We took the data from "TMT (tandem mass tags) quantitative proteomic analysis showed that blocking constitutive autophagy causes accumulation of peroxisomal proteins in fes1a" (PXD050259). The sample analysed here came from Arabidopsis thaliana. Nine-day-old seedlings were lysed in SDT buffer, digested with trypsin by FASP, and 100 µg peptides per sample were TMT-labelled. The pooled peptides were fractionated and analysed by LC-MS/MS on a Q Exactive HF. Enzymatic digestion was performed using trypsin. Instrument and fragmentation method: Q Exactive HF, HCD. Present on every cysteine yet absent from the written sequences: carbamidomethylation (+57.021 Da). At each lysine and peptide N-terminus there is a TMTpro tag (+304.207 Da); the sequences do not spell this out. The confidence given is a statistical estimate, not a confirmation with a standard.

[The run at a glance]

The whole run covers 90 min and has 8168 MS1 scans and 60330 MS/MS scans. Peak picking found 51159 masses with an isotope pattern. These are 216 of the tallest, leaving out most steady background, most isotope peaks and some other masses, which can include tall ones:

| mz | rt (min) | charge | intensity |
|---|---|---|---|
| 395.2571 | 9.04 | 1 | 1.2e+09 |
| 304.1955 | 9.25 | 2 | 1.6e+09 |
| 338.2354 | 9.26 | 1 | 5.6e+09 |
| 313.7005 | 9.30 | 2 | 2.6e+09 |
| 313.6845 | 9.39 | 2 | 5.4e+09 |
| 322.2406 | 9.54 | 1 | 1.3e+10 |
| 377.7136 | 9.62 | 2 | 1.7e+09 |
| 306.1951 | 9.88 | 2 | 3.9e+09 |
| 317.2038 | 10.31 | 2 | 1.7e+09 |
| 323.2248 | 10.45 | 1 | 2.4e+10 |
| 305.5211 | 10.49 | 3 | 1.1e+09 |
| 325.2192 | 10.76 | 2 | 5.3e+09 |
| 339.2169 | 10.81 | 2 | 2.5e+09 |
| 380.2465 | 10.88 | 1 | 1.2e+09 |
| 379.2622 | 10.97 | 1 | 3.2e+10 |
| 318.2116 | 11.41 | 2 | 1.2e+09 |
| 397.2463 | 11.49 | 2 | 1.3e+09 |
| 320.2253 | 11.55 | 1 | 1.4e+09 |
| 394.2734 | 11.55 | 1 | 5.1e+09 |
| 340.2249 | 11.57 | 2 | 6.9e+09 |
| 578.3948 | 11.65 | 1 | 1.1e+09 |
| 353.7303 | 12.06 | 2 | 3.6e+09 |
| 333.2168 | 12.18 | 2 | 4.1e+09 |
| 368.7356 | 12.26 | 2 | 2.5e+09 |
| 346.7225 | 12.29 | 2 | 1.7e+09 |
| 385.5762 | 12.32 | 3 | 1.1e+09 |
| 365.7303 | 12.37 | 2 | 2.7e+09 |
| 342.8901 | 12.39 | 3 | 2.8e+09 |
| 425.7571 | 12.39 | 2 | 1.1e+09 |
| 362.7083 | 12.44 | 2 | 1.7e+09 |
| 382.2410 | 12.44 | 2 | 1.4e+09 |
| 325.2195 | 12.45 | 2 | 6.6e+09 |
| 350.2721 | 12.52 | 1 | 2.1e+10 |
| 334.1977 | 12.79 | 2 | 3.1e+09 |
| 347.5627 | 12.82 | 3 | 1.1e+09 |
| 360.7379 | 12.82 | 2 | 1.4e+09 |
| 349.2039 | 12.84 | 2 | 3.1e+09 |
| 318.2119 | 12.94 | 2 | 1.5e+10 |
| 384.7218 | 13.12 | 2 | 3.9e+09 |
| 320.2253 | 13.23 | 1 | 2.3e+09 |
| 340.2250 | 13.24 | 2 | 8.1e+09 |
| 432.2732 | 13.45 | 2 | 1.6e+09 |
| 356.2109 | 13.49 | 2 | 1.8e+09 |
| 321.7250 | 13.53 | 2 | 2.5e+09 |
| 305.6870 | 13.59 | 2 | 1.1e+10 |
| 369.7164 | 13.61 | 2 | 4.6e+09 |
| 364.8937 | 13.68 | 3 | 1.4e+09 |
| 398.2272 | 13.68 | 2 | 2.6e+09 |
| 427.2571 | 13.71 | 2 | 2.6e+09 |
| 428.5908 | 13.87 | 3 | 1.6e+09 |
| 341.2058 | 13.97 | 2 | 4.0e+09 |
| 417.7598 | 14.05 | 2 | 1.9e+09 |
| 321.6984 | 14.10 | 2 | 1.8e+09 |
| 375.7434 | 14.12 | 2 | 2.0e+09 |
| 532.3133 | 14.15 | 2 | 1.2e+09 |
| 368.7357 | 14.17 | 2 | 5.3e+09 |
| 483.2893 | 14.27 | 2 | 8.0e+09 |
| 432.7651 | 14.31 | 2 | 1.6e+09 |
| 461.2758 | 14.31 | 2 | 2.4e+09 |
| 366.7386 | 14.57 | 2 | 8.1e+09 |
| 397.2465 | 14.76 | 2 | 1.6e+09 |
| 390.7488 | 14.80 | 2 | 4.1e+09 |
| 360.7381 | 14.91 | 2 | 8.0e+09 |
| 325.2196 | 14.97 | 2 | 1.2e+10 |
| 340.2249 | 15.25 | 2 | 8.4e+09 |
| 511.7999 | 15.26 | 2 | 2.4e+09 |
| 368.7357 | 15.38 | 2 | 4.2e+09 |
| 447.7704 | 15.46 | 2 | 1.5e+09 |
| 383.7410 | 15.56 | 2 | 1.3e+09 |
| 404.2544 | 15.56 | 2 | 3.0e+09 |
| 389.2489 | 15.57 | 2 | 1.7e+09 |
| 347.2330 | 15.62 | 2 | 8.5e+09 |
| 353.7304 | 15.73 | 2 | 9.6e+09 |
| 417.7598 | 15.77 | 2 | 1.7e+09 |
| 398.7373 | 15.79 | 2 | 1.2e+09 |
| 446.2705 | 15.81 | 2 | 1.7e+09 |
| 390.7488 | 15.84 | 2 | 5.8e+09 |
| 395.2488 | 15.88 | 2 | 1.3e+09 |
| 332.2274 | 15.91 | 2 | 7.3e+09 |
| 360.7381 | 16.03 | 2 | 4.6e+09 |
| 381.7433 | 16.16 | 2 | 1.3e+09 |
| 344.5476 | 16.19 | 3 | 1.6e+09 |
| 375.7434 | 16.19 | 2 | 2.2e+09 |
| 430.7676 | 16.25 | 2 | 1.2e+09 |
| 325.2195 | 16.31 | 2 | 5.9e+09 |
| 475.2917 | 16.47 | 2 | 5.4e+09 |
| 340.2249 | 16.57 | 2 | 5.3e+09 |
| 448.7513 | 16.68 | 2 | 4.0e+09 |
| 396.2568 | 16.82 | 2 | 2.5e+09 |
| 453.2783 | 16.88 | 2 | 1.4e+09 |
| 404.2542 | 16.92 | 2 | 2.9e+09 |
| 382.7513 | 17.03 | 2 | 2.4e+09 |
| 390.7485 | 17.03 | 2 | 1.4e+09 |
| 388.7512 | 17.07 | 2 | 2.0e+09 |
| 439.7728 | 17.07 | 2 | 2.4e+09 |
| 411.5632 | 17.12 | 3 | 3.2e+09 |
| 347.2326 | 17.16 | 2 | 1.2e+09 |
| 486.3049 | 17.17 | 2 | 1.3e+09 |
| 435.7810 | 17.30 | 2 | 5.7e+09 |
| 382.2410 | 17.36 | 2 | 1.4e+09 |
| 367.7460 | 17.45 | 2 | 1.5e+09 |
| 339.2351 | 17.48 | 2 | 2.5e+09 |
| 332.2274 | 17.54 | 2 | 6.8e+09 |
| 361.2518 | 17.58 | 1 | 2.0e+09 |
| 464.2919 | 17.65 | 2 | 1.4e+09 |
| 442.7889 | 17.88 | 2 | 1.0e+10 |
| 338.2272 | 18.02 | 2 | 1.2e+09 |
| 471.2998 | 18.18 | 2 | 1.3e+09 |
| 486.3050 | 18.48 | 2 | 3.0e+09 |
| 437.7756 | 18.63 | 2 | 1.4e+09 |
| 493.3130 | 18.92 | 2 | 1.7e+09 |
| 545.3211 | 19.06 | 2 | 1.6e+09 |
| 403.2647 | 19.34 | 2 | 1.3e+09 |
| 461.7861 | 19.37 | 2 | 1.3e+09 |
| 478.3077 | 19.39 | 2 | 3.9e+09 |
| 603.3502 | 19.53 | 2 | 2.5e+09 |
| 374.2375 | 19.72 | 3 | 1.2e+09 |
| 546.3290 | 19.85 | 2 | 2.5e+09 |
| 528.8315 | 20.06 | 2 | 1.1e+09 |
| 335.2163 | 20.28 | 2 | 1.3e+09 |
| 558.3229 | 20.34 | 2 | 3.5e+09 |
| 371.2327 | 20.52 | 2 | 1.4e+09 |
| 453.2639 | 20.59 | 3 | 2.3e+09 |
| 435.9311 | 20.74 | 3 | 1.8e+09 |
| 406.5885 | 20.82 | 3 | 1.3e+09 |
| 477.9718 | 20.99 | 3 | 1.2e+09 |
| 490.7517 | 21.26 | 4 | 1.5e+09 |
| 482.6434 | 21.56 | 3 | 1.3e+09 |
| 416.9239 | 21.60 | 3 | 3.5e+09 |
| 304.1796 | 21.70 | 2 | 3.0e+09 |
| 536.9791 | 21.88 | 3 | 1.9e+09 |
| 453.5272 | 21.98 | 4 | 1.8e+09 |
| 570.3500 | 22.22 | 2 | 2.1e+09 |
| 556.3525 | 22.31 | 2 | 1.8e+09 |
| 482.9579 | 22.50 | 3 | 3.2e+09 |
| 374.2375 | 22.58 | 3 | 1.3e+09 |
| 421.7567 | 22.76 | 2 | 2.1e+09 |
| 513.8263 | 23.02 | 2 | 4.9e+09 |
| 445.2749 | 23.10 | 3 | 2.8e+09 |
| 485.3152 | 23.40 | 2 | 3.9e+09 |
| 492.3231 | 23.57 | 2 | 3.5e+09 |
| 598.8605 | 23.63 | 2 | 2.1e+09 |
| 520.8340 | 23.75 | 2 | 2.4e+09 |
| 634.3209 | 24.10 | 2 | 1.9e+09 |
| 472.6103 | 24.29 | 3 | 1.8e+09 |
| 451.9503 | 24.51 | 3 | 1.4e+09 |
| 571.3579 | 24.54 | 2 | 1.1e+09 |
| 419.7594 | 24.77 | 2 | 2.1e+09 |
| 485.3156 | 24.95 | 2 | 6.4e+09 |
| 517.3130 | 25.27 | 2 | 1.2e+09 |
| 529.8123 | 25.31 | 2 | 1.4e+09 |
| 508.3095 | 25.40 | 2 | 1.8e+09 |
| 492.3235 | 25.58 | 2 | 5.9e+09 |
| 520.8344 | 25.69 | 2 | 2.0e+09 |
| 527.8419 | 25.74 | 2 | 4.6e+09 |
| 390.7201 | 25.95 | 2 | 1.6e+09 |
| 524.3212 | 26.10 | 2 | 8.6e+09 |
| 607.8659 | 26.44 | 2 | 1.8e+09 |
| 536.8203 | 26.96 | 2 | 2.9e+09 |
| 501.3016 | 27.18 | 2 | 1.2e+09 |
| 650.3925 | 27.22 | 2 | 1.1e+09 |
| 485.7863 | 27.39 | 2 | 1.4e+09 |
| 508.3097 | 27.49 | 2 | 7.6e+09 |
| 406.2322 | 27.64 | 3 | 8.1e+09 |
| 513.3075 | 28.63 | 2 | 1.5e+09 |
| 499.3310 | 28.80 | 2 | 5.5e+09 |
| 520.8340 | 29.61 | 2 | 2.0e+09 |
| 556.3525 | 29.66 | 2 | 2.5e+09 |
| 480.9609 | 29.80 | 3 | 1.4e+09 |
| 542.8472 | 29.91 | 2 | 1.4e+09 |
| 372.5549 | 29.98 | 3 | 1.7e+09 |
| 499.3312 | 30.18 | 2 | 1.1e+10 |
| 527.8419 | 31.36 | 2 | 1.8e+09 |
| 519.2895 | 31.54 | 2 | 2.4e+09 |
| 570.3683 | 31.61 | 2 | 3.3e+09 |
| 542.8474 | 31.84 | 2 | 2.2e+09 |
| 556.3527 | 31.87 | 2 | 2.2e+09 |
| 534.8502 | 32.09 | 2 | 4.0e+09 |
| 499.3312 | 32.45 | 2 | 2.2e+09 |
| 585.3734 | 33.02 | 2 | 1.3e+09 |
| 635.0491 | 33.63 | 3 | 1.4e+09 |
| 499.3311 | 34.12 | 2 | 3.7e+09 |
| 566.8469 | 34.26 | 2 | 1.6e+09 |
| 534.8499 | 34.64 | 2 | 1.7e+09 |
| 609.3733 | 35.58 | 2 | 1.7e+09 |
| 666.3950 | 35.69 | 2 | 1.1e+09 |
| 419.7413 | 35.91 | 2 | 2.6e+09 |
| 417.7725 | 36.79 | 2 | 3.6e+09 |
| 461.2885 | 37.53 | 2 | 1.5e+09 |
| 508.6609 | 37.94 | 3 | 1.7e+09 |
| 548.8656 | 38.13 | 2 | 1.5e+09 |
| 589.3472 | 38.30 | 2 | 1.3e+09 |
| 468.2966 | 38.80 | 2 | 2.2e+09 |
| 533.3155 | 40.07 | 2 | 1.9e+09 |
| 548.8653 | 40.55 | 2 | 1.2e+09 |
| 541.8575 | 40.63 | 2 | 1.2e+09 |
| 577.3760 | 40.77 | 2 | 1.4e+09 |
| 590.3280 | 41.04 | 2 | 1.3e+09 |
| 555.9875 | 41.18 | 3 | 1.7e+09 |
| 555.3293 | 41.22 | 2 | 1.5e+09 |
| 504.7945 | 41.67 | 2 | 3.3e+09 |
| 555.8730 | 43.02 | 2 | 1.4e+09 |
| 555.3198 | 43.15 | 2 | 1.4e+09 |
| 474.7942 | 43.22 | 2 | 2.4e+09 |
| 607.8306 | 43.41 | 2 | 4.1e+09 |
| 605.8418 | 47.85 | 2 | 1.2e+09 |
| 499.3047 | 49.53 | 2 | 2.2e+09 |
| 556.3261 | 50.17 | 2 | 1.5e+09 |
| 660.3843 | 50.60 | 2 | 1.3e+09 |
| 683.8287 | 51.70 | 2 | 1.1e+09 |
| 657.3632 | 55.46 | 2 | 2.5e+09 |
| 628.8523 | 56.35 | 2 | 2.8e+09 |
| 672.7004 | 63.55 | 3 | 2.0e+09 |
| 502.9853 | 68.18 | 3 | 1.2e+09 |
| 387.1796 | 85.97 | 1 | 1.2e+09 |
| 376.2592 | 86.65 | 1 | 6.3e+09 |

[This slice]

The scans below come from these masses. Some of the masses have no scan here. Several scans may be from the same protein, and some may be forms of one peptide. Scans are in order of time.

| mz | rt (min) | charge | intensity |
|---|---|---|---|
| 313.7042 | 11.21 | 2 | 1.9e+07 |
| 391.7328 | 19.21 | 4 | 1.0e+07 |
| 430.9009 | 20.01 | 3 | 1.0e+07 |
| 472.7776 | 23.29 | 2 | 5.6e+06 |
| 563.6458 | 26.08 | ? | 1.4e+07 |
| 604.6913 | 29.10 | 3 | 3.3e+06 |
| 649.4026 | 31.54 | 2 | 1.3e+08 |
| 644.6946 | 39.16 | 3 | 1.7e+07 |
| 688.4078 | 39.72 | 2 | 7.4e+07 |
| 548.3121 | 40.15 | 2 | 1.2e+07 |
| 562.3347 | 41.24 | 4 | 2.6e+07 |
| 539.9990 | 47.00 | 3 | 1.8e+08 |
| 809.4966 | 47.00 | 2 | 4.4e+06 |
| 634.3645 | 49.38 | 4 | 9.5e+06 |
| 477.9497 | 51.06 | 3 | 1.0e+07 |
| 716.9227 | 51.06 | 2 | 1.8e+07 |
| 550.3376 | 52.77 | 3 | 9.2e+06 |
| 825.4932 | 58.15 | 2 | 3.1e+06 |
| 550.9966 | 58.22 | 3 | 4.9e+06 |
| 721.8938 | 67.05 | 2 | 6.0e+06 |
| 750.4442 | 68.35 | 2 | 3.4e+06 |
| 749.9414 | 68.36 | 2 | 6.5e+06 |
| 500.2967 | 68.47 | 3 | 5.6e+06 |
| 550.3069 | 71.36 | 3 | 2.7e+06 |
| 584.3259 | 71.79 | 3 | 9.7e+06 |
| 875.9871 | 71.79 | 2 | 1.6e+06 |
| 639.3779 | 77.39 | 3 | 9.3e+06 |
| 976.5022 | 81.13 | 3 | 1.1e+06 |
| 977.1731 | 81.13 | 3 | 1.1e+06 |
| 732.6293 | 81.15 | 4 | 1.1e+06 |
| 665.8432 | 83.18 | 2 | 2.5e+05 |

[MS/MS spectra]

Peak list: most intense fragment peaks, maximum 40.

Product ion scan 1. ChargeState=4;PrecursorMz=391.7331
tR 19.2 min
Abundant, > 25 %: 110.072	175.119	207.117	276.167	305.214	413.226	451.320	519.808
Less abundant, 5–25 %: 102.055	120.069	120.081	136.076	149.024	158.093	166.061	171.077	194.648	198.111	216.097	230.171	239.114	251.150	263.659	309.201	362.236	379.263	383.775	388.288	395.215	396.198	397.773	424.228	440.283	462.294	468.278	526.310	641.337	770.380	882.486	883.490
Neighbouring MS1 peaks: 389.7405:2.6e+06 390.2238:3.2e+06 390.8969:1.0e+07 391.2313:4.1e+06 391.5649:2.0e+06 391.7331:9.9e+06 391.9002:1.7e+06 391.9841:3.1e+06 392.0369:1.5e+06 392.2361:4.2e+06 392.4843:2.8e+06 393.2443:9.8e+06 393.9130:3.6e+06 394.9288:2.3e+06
Labelled peaks:
y1 +R	175.119
y2 +T	276.167
y3 +H	413.226
y3++	207.117
y4 +I	526.310
y4++	263.659
y5 +D	641.337
y6 +E	770.380
b1 +G	362.236
b2++ +K	397.773
b3++ +E	462.294
b4++ +D	519.808
y1-NH3	158.093
y3-H2O	395.215
y3-NH3	396.198
y3-H2O++	198.111
int. HT	239.114
int. IH	251.150
E immonium	102.055
H immonium	110.072
whole tag	305.214
Proposed sequence: GKEDIHTR 99%

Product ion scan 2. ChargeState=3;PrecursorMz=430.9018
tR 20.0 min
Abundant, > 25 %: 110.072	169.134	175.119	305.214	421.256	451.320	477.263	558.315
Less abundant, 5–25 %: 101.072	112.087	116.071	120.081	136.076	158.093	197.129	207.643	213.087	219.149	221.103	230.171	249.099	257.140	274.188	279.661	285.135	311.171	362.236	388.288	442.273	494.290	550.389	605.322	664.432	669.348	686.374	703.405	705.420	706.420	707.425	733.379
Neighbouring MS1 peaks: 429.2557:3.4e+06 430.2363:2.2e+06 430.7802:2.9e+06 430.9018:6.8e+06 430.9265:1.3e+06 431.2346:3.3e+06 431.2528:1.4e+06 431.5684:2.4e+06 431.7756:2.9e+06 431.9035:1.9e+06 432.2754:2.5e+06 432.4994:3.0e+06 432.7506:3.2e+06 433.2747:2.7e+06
Labelled peaks:
y1 +R	175.119
y2 +V	274.188
y3 +F	421.256
y4 +H	558.315
y4++	279.661
y5 +Q	686.374
b1 +G	362.236
b2 +D	477.263
b3 +Q	605.322
b4 +Q	733.379
y1-NH3	158.093
y5-NH3	669.348
int. HF-CO	257.140
int. HF	285.135
Q immonium	101.072
H immonium	110.072
R-NH3 immonium	112.087
F immonium	120.081
whole tag	305.214
Proposed sequence: GDQQHFVR 99%

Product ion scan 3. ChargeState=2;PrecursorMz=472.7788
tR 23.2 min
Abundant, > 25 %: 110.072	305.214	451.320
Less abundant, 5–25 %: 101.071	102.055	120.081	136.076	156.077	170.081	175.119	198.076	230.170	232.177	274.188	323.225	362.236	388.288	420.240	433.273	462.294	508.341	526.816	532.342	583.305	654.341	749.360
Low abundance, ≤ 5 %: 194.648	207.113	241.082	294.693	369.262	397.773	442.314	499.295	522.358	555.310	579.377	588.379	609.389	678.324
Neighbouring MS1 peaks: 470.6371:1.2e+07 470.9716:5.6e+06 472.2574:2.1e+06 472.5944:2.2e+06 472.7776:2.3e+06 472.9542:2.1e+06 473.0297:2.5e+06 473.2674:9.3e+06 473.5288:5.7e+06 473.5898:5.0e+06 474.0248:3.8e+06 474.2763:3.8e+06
Labelled peaks: no assignments
Proposed sequence: not identified

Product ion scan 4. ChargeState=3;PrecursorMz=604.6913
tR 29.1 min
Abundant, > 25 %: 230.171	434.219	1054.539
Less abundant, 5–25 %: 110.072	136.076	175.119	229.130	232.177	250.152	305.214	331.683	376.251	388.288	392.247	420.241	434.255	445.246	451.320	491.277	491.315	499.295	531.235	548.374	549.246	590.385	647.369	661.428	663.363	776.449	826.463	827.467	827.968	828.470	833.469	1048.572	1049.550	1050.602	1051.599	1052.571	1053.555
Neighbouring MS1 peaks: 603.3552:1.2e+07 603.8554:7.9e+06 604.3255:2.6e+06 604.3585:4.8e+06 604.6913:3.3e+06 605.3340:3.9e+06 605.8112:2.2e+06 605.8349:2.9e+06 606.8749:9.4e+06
Labelled peaks: no assignments
Proposed sequence: unidentified

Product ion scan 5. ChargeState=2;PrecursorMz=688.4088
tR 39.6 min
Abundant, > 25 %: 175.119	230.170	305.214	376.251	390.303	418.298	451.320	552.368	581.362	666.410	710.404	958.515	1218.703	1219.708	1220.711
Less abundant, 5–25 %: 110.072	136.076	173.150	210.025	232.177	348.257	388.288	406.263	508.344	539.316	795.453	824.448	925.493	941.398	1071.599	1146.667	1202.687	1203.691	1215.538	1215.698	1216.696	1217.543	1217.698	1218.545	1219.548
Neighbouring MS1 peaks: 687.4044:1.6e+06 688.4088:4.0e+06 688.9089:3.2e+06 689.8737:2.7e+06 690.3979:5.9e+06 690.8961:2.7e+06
Labelled peaks:
y1 +K	451.320
y2 +G	508.344
y5 +SAE	795.453
y6 +Y	958.515
b1 +L	418.298
b2 +Y	581.362
b6	925.493
a1	390.303
Y immonium	136.076
whole tag	305.214
Proposed sequence: LYSAEGK 35%

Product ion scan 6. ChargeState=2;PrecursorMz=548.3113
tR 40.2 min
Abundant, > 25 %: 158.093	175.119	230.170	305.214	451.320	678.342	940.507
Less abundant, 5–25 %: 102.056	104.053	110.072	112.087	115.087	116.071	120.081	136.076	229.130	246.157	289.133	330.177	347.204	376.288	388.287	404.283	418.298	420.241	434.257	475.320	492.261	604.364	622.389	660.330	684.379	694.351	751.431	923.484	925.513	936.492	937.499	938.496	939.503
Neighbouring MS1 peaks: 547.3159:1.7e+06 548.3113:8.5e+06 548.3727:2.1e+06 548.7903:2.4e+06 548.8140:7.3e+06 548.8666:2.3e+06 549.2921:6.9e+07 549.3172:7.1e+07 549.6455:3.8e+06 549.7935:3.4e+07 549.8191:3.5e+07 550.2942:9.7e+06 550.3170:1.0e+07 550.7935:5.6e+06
Labelled peaks:
y1 +R	175.119
y4 +VMS	492.261
b1 +V	404.283
b2 +A	475.320
b3 +E	604.364
y1-NH3	158.093
a1	376.288
E immonium	102.056
M immonium	104.053
R-NH3 immonium	112.087
whole tag	305.214
Proposed sequence: VAEVMSR 85%

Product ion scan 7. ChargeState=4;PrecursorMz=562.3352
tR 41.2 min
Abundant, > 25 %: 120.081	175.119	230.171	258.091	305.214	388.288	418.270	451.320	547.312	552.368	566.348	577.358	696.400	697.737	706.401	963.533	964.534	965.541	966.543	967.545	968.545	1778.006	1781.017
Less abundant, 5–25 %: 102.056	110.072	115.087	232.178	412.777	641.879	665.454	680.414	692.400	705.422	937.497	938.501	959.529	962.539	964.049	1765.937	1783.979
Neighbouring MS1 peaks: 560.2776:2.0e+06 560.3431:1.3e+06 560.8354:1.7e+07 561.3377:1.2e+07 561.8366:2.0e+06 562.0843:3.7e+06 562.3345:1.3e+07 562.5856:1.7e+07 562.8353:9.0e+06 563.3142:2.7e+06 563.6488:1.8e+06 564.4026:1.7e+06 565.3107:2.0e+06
Labelled peaks:
y1 +K	451.320
y2 +D	566.348
y4++ +LR	418.270
y6++ +EE	547.312
b2++ +SK	412.777
b5++ +ITD	577.358
b6++ +E	641.879
b7++ +E	706.401
y3-NH3	705.422
b10-H2O	1778.006
E immonium	102.056
whole tag	305.214
Proposed sequence: SKITDEELRDK 99%

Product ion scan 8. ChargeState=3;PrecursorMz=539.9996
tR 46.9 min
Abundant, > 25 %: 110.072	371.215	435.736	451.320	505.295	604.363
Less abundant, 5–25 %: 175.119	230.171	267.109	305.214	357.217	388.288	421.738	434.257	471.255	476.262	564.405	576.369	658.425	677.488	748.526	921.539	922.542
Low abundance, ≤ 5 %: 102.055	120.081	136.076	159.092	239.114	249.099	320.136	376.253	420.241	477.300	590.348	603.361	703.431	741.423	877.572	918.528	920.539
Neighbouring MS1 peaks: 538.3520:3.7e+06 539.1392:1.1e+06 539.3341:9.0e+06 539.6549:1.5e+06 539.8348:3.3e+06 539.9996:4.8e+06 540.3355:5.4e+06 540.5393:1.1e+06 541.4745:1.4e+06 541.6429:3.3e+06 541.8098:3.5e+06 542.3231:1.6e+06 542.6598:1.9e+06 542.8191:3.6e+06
Labelled peaks:
y1 +K	451.320
y2 +L	564.405
y3 +L	677.488
y4 +A	748.526
y5 +E	877.572
b1 +E	434.257
b2 +A	505.295
b3 +V	604.363
b4 +H	741.423
b4++	371.215
b5++ +E	435.736
b6++ +A	471.255
a2	477.300
a3	576.369
int. HE-CO	239.114
int. HE-H2O	249.099
int. HE	267.109
E immonium	102.055
H immonium	110.072
whole tag	305.214
Proposed sequence: EAVHEALLK 99%

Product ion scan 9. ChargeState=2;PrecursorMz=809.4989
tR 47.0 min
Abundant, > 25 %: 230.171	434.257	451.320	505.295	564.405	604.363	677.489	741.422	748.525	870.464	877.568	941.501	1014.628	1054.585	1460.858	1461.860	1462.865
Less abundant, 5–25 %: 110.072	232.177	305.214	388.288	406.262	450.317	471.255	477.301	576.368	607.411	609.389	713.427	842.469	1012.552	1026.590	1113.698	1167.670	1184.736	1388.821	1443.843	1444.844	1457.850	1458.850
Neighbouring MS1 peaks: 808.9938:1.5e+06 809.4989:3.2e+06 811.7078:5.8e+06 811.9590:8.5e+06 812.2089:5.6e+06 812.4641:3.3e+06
Same neutral mass as scan 8, in a different charge state and at about the same time. The peaks in common include that scan's b3, b4, b6++, y1, y2, y3, y4 and y5.
Labelled peaks:
y1 +K	451.320
y2 +L	564.405
y3 +L	677.489
y4 +A	748.525
y5 +E	877.568
y6 +H	1014.628
y7 +V	1113.698
y8 +A	1184.736
b1 +E	434.257
b2 +A	505.295
b3 +V	604.363
b4 +H	741.422
b5 +E	870.464
b6 +A	941.501
b6++	471.255
b7 +L	1054.585
b8 +L	1167.670
a1	406.262
a2	477.301
a3	576.368
a4	713.427
a5	842.469
a7	1026.590
H immonium	110.072
whole tag	305.214
Proposed sequence: EAVHEALLK 99%

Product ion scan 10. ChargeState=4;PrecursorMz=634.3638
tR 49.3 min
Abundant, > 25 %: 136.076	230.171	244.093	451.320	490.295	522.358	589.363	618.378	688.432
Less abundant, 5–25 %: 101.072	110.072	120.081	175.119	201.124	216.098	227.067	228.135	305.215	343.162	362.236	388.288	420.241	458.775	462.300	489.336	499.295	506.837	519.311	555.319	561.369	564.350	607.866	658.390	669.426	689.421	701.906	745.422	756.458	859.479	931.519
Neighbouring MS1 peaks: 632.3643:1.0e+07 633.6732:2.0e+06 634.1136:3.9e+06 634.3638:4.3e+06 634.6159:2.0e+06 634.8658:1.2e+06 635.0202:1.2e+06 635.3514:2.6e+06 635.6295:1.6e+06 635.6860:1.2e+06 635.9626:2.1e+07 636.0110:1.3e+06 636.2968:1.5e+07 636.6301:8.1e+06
Labelled peaks:
y1 +K	451.320
y3++ +EK	506.837
y4++ +D	564.350
y5++ +S	607.866
y6++ +T	658.390
y7++ +S	701.906
y8++ +S	745.422
y10++ +DI	859.479
b1 +G	362.236
b2 +Q	490.295
b3 +V	589.363
b4 +V	688.432
b6 +QD	931.519
a2	462.300
a3	561.369
int. IS	201.124
int. QD-CO	216.098
int. QV	228.135
int. QD	244.093
int. VQD	343.162
Q immonium	101.072
whole tag	305.215
Proposed sequence: GQVVQDISSTSDEKK selected as M+1 99%

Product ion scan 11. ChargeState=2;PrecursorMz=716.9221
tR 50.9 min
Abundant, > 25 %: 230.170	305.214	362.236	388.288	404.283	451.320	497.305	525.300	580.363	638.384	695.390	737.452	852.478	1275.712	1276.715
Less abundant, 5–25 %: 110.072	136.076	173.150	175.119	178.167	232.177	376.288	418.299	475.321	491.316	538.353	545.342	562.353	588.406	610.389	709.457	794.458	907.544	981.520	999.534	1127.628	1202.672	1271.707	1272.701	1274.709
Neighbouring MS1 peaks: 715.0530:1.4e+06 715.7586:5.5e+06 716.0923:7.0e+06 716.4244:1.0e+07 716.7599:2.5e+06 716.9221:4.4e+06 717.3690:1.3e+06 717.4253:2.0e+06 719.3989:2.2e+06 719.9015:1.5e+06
Labelled peaks:
y1 +K	451.320
y2 +E	580.363
y3 +D	695.390
y4 +V	794.458
y5 +L	907.544
b1 +G	362.236
b2 +Y	525.300
b3 +L	638.384
b4 +V	737.452
b5 +D	852.478
b6 +E	981.520
y2-H2O	562.353
a2	497.305
a3	610.389
a4	709.457
Y immonium	136.076
whole tag	305.214
Proposed sequence: GYLVDEK selected as M+1 99%

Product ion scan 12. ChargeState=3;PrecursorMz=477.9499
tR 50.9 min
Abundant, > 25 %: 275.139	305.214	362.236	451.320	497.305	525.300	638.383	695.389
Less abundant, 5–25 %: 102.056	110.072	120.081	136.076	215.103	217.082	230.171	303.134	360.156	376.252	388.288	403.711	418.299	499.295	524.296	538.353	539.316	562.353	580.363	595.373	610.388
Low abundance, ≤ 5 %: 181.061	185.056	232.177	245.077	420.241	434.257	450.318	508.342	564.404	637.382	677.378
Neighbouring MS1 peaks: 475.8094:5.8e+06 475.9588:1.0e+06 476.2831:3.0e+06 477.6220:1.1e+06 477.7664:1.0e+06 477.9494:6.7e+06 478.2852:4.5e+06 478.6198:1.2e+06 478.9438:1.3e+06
Labelled peaks:
y1 +K	451.320
y2 +E	580.363
y3 +D	695.389
b1 +G	362.236
b2 +Y	525.300
b3 +L	638.383
y2-H2O	562.353
y3-H2O	677.378
a2	497.305
a3	610.388
int. VD	215.103
int. DE-CO	217.082
int. DE	245.077
E immonium	102.056
Y immonium	136.076
whole tag	305.214
Proposed sequence: GYLVDEK 98%

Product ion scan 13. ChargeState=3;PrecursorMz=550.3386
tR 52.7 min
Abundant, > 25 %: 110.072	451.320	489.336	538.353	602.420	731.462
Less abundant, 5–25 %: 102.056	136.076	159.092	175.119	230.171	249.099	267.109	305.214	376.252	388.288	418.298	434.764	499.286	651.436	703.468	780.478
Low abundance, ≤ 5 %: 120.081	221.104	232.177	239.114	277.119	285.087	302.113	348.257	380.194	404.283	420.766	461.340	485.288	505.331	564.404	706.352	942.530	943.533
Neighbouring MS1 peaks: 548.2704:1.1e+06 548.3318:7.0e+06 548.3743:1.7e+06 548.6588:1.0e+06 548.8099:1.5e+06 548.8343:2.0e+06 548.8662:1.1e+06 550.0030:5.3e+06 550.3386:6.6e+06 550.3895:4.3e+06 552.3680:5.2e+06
Labelled peaks:
y1 +K	451.320
y2 +S	538.353
y3 +I	651.436
y4 +E	780.478
b1 +A	376.252
b2 +I	489.336
b3 +L	602.420
b4 +E	731.462
b5++ +H	434.764
b6++ +E	499.286
a1	348.257
a2	461.340
a4	703.468
int. EH-CO	239.114
int. EH-H2O	249.099
int. EH	267.109
int. LEH	380.194
E immonium	102.056
H immonium	110.072
whole tag	305.214
Proposed sequence: AILEHEISK selected as M+1 99%

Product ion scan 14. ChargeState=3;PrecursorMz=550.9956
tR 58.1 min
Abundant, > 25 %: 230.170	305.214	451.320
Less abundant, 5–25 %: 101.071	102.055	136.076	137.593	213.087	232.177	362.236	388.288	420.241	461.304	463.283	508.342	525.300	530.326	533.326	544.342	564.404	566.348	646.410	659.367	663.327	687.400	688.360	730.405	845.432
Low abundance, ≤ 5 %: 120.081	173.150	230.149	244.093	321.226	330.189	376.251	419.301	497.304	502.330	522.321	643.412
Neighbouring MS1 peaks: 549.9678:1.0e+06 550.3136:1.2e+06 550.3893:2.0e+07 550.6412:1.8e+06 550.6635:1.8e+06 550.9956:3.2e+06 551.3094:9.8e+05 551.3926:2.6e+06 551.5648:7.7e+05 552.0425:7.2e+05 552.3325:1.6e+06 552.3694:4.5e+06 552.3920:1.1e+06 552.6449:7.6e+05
Labelled peaks:
y1 +K	451.320
y2 +L	564.404
b1 +G	362.236
b3 +PA	530.326
b4 +E	659.367
b5 +A	730.405
b6 +D	845.432
a3	502.330
Q immonium	101.071
E immonium	102.055
whole tag	305.214
Proposed sequence: GPAEADQLLK selected as M+1 99%

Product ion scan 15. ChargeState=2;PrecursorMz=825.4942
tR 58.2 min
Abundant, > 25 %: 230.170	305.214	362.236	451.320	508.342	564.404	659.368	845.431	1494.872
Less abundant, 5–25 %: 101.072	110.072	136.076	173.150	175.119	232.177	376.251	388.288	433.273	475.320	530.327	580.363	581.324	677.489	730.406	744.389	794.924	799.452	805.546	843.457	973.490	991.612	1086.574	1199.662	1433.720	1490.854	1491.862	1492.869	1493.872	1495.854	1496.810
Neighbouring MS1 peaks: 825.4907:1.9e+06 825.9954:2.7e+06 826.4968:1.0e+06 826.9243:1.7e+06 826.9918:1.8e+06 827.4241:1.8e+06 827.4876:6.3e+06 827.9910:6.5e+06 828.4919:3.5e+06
Labelled peaks:
y1 +K	451.320
y2 +L	564.404
y3 +L	677.489
y4 +Q	805.546
y6 +AD	991.612
b1 +G	362.236
b3 +PA	530.327
b4 +E	659.368
b5 +A	730.406
b6 +D	845.431
b7 +Q	973.490
b8 +L	1086.574
b9 +L	1199.662
Q immonium	101.072
whole tag	305.214
Proposed sequence: GPAEADQLLK 99%

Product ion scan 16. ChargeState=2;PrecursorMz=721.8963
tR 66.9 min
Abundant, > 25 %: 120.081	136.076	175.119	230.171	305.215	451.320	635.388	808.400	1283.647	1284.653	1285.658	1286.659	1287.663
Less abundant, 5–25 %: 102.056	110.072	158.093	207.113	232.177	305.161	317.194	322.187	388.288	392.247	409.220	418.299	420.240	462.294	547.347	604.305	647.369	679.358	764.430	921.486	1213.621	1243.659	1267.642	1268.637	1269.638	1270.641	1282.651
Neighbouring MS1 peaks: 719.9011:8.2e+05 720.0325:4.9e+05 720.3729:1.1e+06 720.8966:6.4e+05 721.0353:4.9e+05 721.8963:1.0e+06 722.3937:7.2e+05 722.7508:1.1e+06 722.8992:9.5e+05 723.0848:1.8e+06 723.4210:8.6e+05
Labelled peaks:
y1 +R	175.119
y2 +F	322.187
y3 +S	409.220
y5 +LL	635.388
y6 +E	764.430
b1 +S	392.247
b4 +GTE	679.358
b5 +E	808.400
b6 +L	921.486
y1-NH3	158.093
y2-NH3	305.161
E immonium	102.056
F immonium	120.081
whole tag	305.215
Proposed sequence: SGTEELLSFR 99%

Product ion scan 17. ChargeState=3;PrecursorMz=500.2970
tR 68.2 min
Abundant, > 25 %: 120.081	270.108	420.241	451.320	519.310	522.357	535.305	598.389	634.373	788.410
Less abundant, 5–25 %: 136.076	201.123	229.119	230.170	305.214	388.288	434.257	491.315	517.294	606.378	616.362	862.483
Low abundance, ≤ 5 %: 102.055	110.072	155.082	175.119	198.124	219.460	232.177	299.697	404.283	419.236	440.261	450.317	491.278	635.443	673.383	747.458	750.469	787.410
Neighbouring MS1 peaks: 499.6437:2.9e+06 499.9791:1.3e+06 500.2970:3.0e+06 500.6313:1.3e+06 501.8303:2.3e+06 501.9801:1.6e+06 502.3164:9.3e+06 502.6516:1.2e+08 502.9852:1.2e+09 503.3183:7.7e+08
Labelled peaks:
y1 +K	451.320
y2 +F	598.389
y2++	299.697
b1 +D	420.241
b2 +V	519.310
b3 +P	616.362
b4 +G	673.383
b5 +D	788.410
a2	491.315
int. PG	155.082
int. DI-CO	201.123
int. DI	229.119
int. PGD	270.108
F immonium	120.081
whole tag	305.214
Proposed sequence: DVPGDIFK 99%

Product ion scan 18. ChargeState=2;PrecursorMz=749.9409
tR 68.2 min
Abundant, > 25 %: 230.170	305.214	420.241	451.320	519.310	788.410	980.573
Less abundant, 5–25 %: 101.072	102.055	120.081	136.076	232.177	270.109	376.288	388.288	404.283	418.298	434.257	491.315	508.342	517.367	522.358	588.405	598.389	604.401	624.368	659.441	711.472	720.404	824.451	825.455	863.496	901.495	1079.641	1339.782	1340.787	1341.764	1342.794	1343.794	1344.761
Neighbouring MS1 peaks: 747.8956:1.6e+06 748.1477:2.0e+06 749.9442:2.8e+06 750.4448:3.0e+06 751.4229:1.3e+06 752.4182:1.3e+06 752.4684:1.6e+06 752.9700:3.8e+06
Same neutral mass as scan 17, in a different charge state and at about the same time. Shared peaks include that scan's b1, b2, b5, y1 and y2.
Labelled peaks:
y1 +K	451.320
y2 +F	598.389
y3 +I	711.472
y6 +PGD	980.573
y7 +V	1079.641
b1 +D	420.241
b2 +V	519.310
b5 +PGD	788.410
b6 +I	901.495
a2	491.315
int. PGD	270.109
F immonium	120.081
whole tag	305.214
Proposed sequence: DVPGDIFK 99%

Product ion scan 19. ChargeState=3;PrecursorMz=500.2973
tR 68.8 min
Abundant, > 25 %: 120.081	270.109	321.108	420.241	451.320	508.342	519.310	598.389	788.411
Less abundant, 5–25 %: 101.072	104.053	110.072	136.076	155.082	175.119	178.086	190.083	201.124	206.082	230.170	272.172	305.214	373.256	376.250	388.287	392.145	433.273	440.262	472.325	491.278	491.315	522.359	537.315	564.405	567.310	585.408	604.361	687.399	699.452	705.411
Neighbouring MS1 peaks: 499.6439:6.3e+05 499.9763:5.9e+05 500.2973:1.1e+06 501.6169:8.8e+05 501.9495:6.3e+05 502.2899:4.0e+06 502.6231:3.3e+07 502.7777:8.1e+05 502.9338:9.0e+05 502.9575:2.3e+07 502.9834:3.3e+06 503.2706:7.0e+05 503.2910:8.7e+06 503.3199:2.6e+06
The same precursor as scan 17. The peaks in common include that scan's b1, b2, b5, y1 and y2.
Labelled peaks:
y1 +K	451.320
y2 +F	598.389
b1 +D	420.241
b2 +V	519.310
b5 +PGD	788.411
a2	491.315
int. PG	155.082
int. PGD	270.109
F immonium	120.081
whole tag	305.214
Proposed sequence: DVPGDIFK 99%

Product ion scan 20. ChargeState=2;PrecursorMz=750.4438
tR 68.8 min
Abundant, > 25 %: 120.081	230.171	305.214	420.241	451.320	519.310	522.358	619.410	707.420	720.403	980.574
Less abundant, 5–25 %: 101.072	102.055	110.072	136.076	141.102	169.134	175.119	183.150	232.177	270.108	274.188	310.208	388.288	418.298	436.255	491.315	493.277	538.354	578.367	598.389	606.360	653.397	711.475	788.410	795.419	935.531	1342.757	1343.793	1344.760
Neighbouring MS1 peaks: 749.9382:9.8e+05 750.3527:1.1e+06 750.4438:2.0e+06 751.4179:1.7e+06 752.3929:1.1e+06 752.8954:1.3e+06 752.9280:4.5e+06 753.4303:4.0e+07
Labelled peaks:
y1 +K	451.320
y2 +F	598.389
y3 +I	711.475
y6 +PGD	980.574
b1 +D	420.241
b2 +V	519.310
b5 +PGD	788.410
a2	491.315
int. PGD	270.108
F immonium	120.081
whole tag	305.214
Proposed sequence: DVPGDIFK selected as M+1 98%

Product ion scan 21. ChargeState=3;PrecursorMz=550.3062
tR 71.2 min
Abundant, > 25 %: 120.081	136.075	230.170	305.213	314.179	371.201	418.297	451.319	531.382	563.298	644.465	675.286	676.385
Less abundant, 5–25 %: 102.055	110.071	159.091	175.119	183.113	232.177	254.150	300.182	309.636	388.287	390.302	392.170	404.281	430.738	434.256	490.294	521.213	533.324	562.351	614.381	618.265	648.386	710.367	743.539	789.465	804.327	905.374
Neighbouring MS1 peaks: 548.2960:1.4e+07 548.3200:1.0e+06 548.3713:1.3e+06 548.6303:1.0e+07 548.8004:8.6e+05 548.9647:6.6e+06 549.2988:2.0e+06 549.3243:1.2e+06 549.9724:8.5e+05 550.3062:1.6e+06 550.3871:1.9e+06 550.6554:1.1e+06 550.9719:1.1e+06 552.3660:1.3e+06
Labelled peaks:
y1 +R	175.119
y3 +GC	392.170
y4 +E	521.213
y5 +P	618.265
y5++	309.636
y6 +G	675.286
y7 +E	804.327
y8 +T	905.374
b1 +L	418.297
b2 +L	531.382
b3 +L	644.465
b4 +V	743.539
a1	390.302
E immonium	102.055
whole tag	305.213
Proposed sequence: LLLVTEGPEGCR selected as M+1 99%

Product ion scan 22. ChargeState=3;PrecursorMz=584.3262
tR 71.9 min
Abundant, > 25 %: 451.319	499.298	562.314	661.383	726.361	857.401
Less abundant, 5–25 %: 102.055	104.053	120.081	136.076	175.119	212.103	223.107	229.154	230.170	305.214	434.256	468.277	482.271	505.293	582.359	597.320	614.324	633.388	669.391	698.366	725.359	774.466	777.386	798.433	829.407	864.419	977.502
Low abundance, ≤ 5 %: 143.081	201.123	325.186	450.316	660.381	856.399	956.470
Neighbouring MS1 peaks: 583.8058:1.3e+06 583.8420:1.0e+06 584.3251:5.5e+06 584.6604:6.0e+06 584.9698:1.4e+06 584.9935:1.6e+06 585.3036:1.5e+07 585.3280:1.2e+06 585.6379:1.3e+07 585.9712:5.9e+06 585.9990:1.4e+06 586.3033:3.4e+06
Labelled peaks:
y1 +R	175.119
y4 +PNL	499.298
y5 +D	614.324
y6 +Y	777.386
y7 +S	864.419
y8 +L	977.502
b1 +E	434.256
b2 +A	505.293
b3 +G	562.314
b4 +V	661.383
b5 +I	774.466
y4-NH3	482.271
a4	633.388
int. LS	201.123
int. PN	212.103
int. PNL	325.186
E immonium	102.055
Y immonium	136.076
whole tag	305.214
Proposed sequence: EAGVILSYDPNLR 99%
Probable co-eluting peptide: YEEMVESMK (3+, m/z 585.30): y1 451.319, y2 582.359, b2 597.320, y3 669.391, b3 726.361, y4 798.433, b4 857.401, b5 956.470

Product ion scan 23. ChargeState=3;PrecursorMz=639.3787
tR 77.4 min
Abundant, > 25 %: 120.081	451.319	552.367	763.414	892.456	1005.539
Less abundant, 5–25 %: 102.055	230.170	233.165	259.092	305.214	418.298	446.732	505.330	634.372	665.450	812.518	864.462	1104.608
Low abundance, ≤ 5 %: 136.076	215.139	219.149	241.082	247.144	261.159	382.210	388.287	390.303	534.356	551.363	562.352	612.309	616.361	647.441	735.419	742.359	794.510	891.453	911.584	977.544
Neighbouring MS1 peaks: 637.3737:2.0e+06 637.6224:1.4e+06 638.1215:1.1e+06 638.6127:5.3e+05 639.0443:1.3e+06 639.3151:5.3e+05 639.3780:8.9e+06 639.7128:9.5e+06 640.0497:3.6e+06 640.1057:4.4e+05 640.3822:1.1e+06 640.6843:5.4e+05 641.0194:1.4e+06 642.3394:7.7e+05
Labelled peaks:
y1 +K	451.319
y2 +T	552.367
y3 +L	665.450
y4 +F	812.518
y5 +V	911.584
b1 +I	418.298
b2 +S	505.330
b3 +E	634.372
b4 +E	763.414
b5 +E	892.456
b6 +I	1005.539
b7 +V	1104.608
y2-H2O	534.356
y3-H2O	647.441
y4-H2O	794.510
b3-H2O	616.361
a1	390.303
a4	735.419
a5	864.462
a6	977.544
int. LT	215.139
int. VF-CO	219.149
int. FL-CO	233.165
int. EE-H2O	241.082
int. VF	247.144
int. EE	259.092
int. FL	261.159
E immonium	102.055
F immonium	120.081
whole tag	305.214
Proposed sequence: ISEEEIVFLTK 99%

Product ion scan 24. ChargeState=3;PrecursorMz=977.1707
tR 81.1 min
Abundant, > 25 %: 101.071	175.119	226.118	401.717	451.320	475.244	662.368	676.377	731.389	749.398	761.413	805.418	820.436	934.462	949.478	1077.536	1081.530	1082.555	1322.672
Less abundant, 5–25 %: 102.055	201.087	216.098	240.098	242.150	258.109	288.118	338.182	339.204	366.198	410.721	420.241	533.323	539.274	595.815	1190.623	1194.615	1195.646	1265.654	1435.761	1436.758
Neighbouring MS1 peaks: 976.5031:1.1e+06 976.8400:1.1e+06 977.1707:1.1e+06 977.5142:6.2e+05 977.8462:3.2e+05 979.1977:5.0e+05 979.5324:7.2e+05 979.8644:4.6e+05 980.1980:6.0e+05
Labelled peaks:
y1 +R	175.119
y2 +Y	338.182
y5 +PQI	676.377
y6 +E	805.418
y7 +E	934.462
y8 +F	1081.530
y9 +L	1194.615
y10 +A	1265.654
y11 +G	1322.672
y12 +I	1435.761
b1 +D	420.241
b2 +L	533.323
b3 +E	662.368
b4 +S	749.398
b5 +A	820.436
b6 +E	949.478
b7 +Q	1077.536
b8 +L	1190.623
b4-H2O	731.389
int. AE	201.087
int. SQ	216.098
int. PQ	226.118
int. EQ-H2O	240.098
int. QL	242.150
int. EQ	258.109
int. ESA	288.118
int. PQI	339.204
Q immonium	101.071
E immonium	102.055
y12 M+1	1436.758
Proposed sequence: DLESAEQLSSQIGALFEEPQIYR selected as M+2 95%

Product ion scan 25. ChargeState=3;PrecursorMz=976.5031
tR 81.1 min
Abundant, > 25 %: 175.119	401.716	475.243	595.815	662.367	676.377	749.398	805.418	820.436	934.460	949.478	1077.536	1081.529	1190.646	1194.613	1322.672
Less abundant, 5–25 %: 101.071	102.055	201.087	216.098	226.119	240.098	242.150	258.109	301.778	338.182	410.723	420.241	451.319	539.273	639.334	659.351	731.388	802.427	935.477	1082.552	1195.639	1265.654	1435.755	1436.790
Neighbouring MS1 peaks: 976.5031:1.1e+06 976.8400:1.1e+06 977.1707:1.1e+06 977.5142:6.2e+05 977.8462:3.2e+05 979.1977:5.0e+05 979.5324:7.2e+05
Labelled peaks:
y1 +R	175.119
y2 +Y	338.182
y5 +PQI	676.377
y6 +E	805.418
y7 +E	934.460
y8 +F	1081.529
y9 +L	1194.613
y10 +A	1265.654
y11 +G	1322.672
y12 +I	1435.755
b1 +D	420.241
b3 +LE	662.367
b4 +S	749.398
b5 +A	820.436
b6 +E	949.478
b7 +Q	1077.536
y5-NH3	659.351
b4-H2O	731.388
b5-H2O	802.427
int. AE	201.087
int. SQ	216.098
int. PQ	226.119
int. EQ-H2O	240.098
int. QL	242.150
int. EQ	258.109
Q immonium	101.071
E immonium	102.055
Proposed sequence: DLESAEQLSSQIGALFEEPQIYR 99%

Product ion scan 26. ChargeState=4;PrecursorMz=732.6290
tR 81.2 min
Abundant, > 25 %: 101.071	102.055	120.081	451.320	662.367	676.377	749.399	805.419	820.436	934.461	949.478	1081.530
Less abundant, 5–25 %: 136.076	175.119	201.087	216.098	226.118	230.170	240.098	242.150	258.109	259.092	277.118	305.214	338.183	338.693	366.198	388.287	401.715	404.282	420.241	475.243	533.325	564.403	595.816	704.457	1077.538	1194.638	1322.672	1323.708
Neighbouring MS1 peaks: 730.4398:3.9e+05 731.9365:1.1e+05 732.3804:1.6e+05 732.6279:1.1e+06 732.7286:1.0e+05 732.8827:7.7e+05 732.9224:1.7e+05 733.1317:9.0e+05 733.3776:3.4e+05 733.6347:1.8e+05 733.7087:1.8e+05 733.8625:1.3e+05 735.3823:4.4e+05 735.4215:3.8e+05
Same neutral mass as scan 25, at another charge and at about the same time. The peaks in common include scan 25's b7, y1, y2, y5, y6, y7, y8 and y11.
Labelled peaks:
y1 +R	175.119
y2 +Y	338.183
y5 +PQI	676.377
y5++	338.693
y6 +E	805.419
y7 +E	934.461
y8 +F	1081.530
y11 +GAL	1322.672
b1 +D	420.241
b2 +L	533.325
b3 +E	662.367
b4 +S	749.399
b5 +A	820.436
b6 +E	949.478
b7 +Q	1077.538
int. AE	201.087
int. SQ	216.098
int. PQ	226.118
int. EQ-H2O	240.098
int. QL	242.150
int. EQ	258.109
int. EE	259.092
int. FE	277.118
Q immonium	101.071
E immonium	102.055
F immonium	120.081
Y immonium	136.076
whole tag	305.214
Proposed sequence: DLESAEQLSSQIGALFEEPQIYR 99%

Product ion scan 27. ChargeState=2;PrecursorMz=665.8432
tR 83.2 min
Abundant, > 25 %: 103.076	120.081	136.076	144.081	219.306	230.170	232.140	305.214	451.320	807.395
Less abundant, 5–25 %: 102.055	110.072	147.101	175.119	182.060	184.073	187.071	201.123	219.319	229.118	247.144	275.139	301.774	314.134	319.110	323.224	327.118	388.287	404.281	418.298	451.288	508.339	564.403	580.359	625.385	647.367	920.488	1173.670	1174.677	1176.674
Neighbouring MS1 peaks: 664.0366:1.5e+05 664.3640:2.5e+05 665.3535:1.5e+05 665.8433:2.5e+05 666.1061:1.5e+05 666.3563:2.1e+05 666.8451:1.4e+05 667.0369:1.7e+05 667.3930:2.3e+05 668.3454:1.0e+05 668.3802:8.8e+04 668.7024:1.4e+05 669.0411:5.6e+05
Labelled peaks: no assignments
Proposed sequence: no confident match

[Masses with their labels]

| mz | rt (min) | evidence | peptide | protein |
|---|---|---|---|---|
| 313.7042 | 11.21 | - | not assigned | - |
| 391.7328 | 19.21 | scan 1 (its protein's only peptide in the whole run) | GKEDIHTR | OPT4 (rests on one peptide) |
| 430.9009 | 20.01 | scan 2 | GDQQHFVR | G6PD5 (or a close relative) |
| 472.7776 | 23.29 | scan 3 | not assigned | - |
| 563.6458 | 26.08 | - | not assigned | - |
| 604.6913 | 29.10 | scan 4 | not assigned | - |
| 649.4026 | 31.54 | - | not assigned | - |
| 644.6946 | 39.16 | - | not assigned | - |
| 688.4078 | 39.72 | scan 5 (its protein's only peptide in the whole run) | LYSAEGK (only a guess) | Uncharacterized protein (Q5XVC1), if the peptide is right (rests on one peptide) |
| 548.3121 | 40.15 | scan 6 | VAEVMSR | Uncharacterized protein (A0A5S9XD64) |
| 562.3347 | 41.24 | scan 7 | SKITDEELRDK | G6PD5 |
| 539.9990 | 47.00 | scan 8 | EAVHEALLK | At1g66430 |
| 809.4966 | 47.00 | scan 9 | EAVHEALLK | At1g66430 |
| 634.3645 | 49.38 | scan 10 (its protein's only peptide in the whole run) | GQVVQDISSTSDEKK selected as M+1 | BFA1 (rests on one peptide) |
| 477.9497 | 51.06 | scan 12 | GYLVDEK | G6PD5 (or a close relative) |
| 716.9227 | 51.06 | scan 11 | GYLVDEK selected as M+1 | G6PD5 (or a close relative) |
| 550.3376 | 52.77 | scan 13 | AILEHEISK selected as M+1 | G6PD5 |
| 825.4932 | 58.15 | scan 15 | GPAEADQLLK | G6PD5 |
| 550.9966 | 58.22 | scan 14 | GPAEADQLLK selected as M+1 | G6PD5 |
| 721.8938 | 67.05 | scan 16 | SGTEELLSFR | Uncharacterized protein (A0A5S9XD64) |
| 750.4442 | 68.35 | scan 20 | DVPGDIFK selected as M+1 | G6PD5 |
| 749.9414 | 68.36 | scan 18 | DVPGDIFK | G6PD5 |
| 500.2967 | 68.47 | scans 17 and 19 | DVPGDIFK | G6PD5 |
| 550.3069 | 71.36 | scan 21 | LLLVTEGPEGCR selected as M+1 | At1g66430 |
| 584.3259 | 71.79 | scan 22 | EAGVILSYDPNLR | At1g66430 |
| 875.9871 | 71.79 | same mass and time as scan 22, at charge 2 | EAGVILSYDPNLR | At1g66430 |
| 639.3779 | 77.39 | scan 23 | ISEEEIVFLTK | At1g66430 |
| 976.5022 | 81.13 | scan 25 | DLESAEQLSSQIGALFEEPQIYR | G6PD5 |
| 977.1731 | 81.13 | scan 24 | DLESAEQLSSQIGALFEEPQIYR selected as M+2 | G6PD5 |
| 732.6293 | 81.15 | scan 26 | DLESAEQLSSQIGALFEEPQIYR | G6PD5 |
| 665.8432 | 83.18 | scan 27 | not assigned | - |

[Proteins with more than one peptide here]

- Scans 2, 7, 11, 12, 13, 14, 15, 17, 18, 19, 20, 24, 25 and 26: 7 peptides of Glucose-6-phosphate 1-dehydrogenase 5, cytoplasmic (G6PD5, Q9LK23). These scans cover residues 74-84, 87-93, 128-136, 188-210, 376-383, 449-456 and 490-499 of its 516 residues. 2 of the peptides could also come from a close relative.
- Scans 6 and 16: 2 peptides of Uncharacterized protein (C24_LOCUS13025, A0A5S9XD64). These scans cover residues 150-156 and 445-454 of its 838 residues.
- Scans 8, 9, 21, 22 and 23: 4 peptides of Probable fructokinase-6, chloroplastic (At1g66430, Q9C524). These scans cover residues 218-230, 256-266, 286-297 and 373-381 of its 384 residues.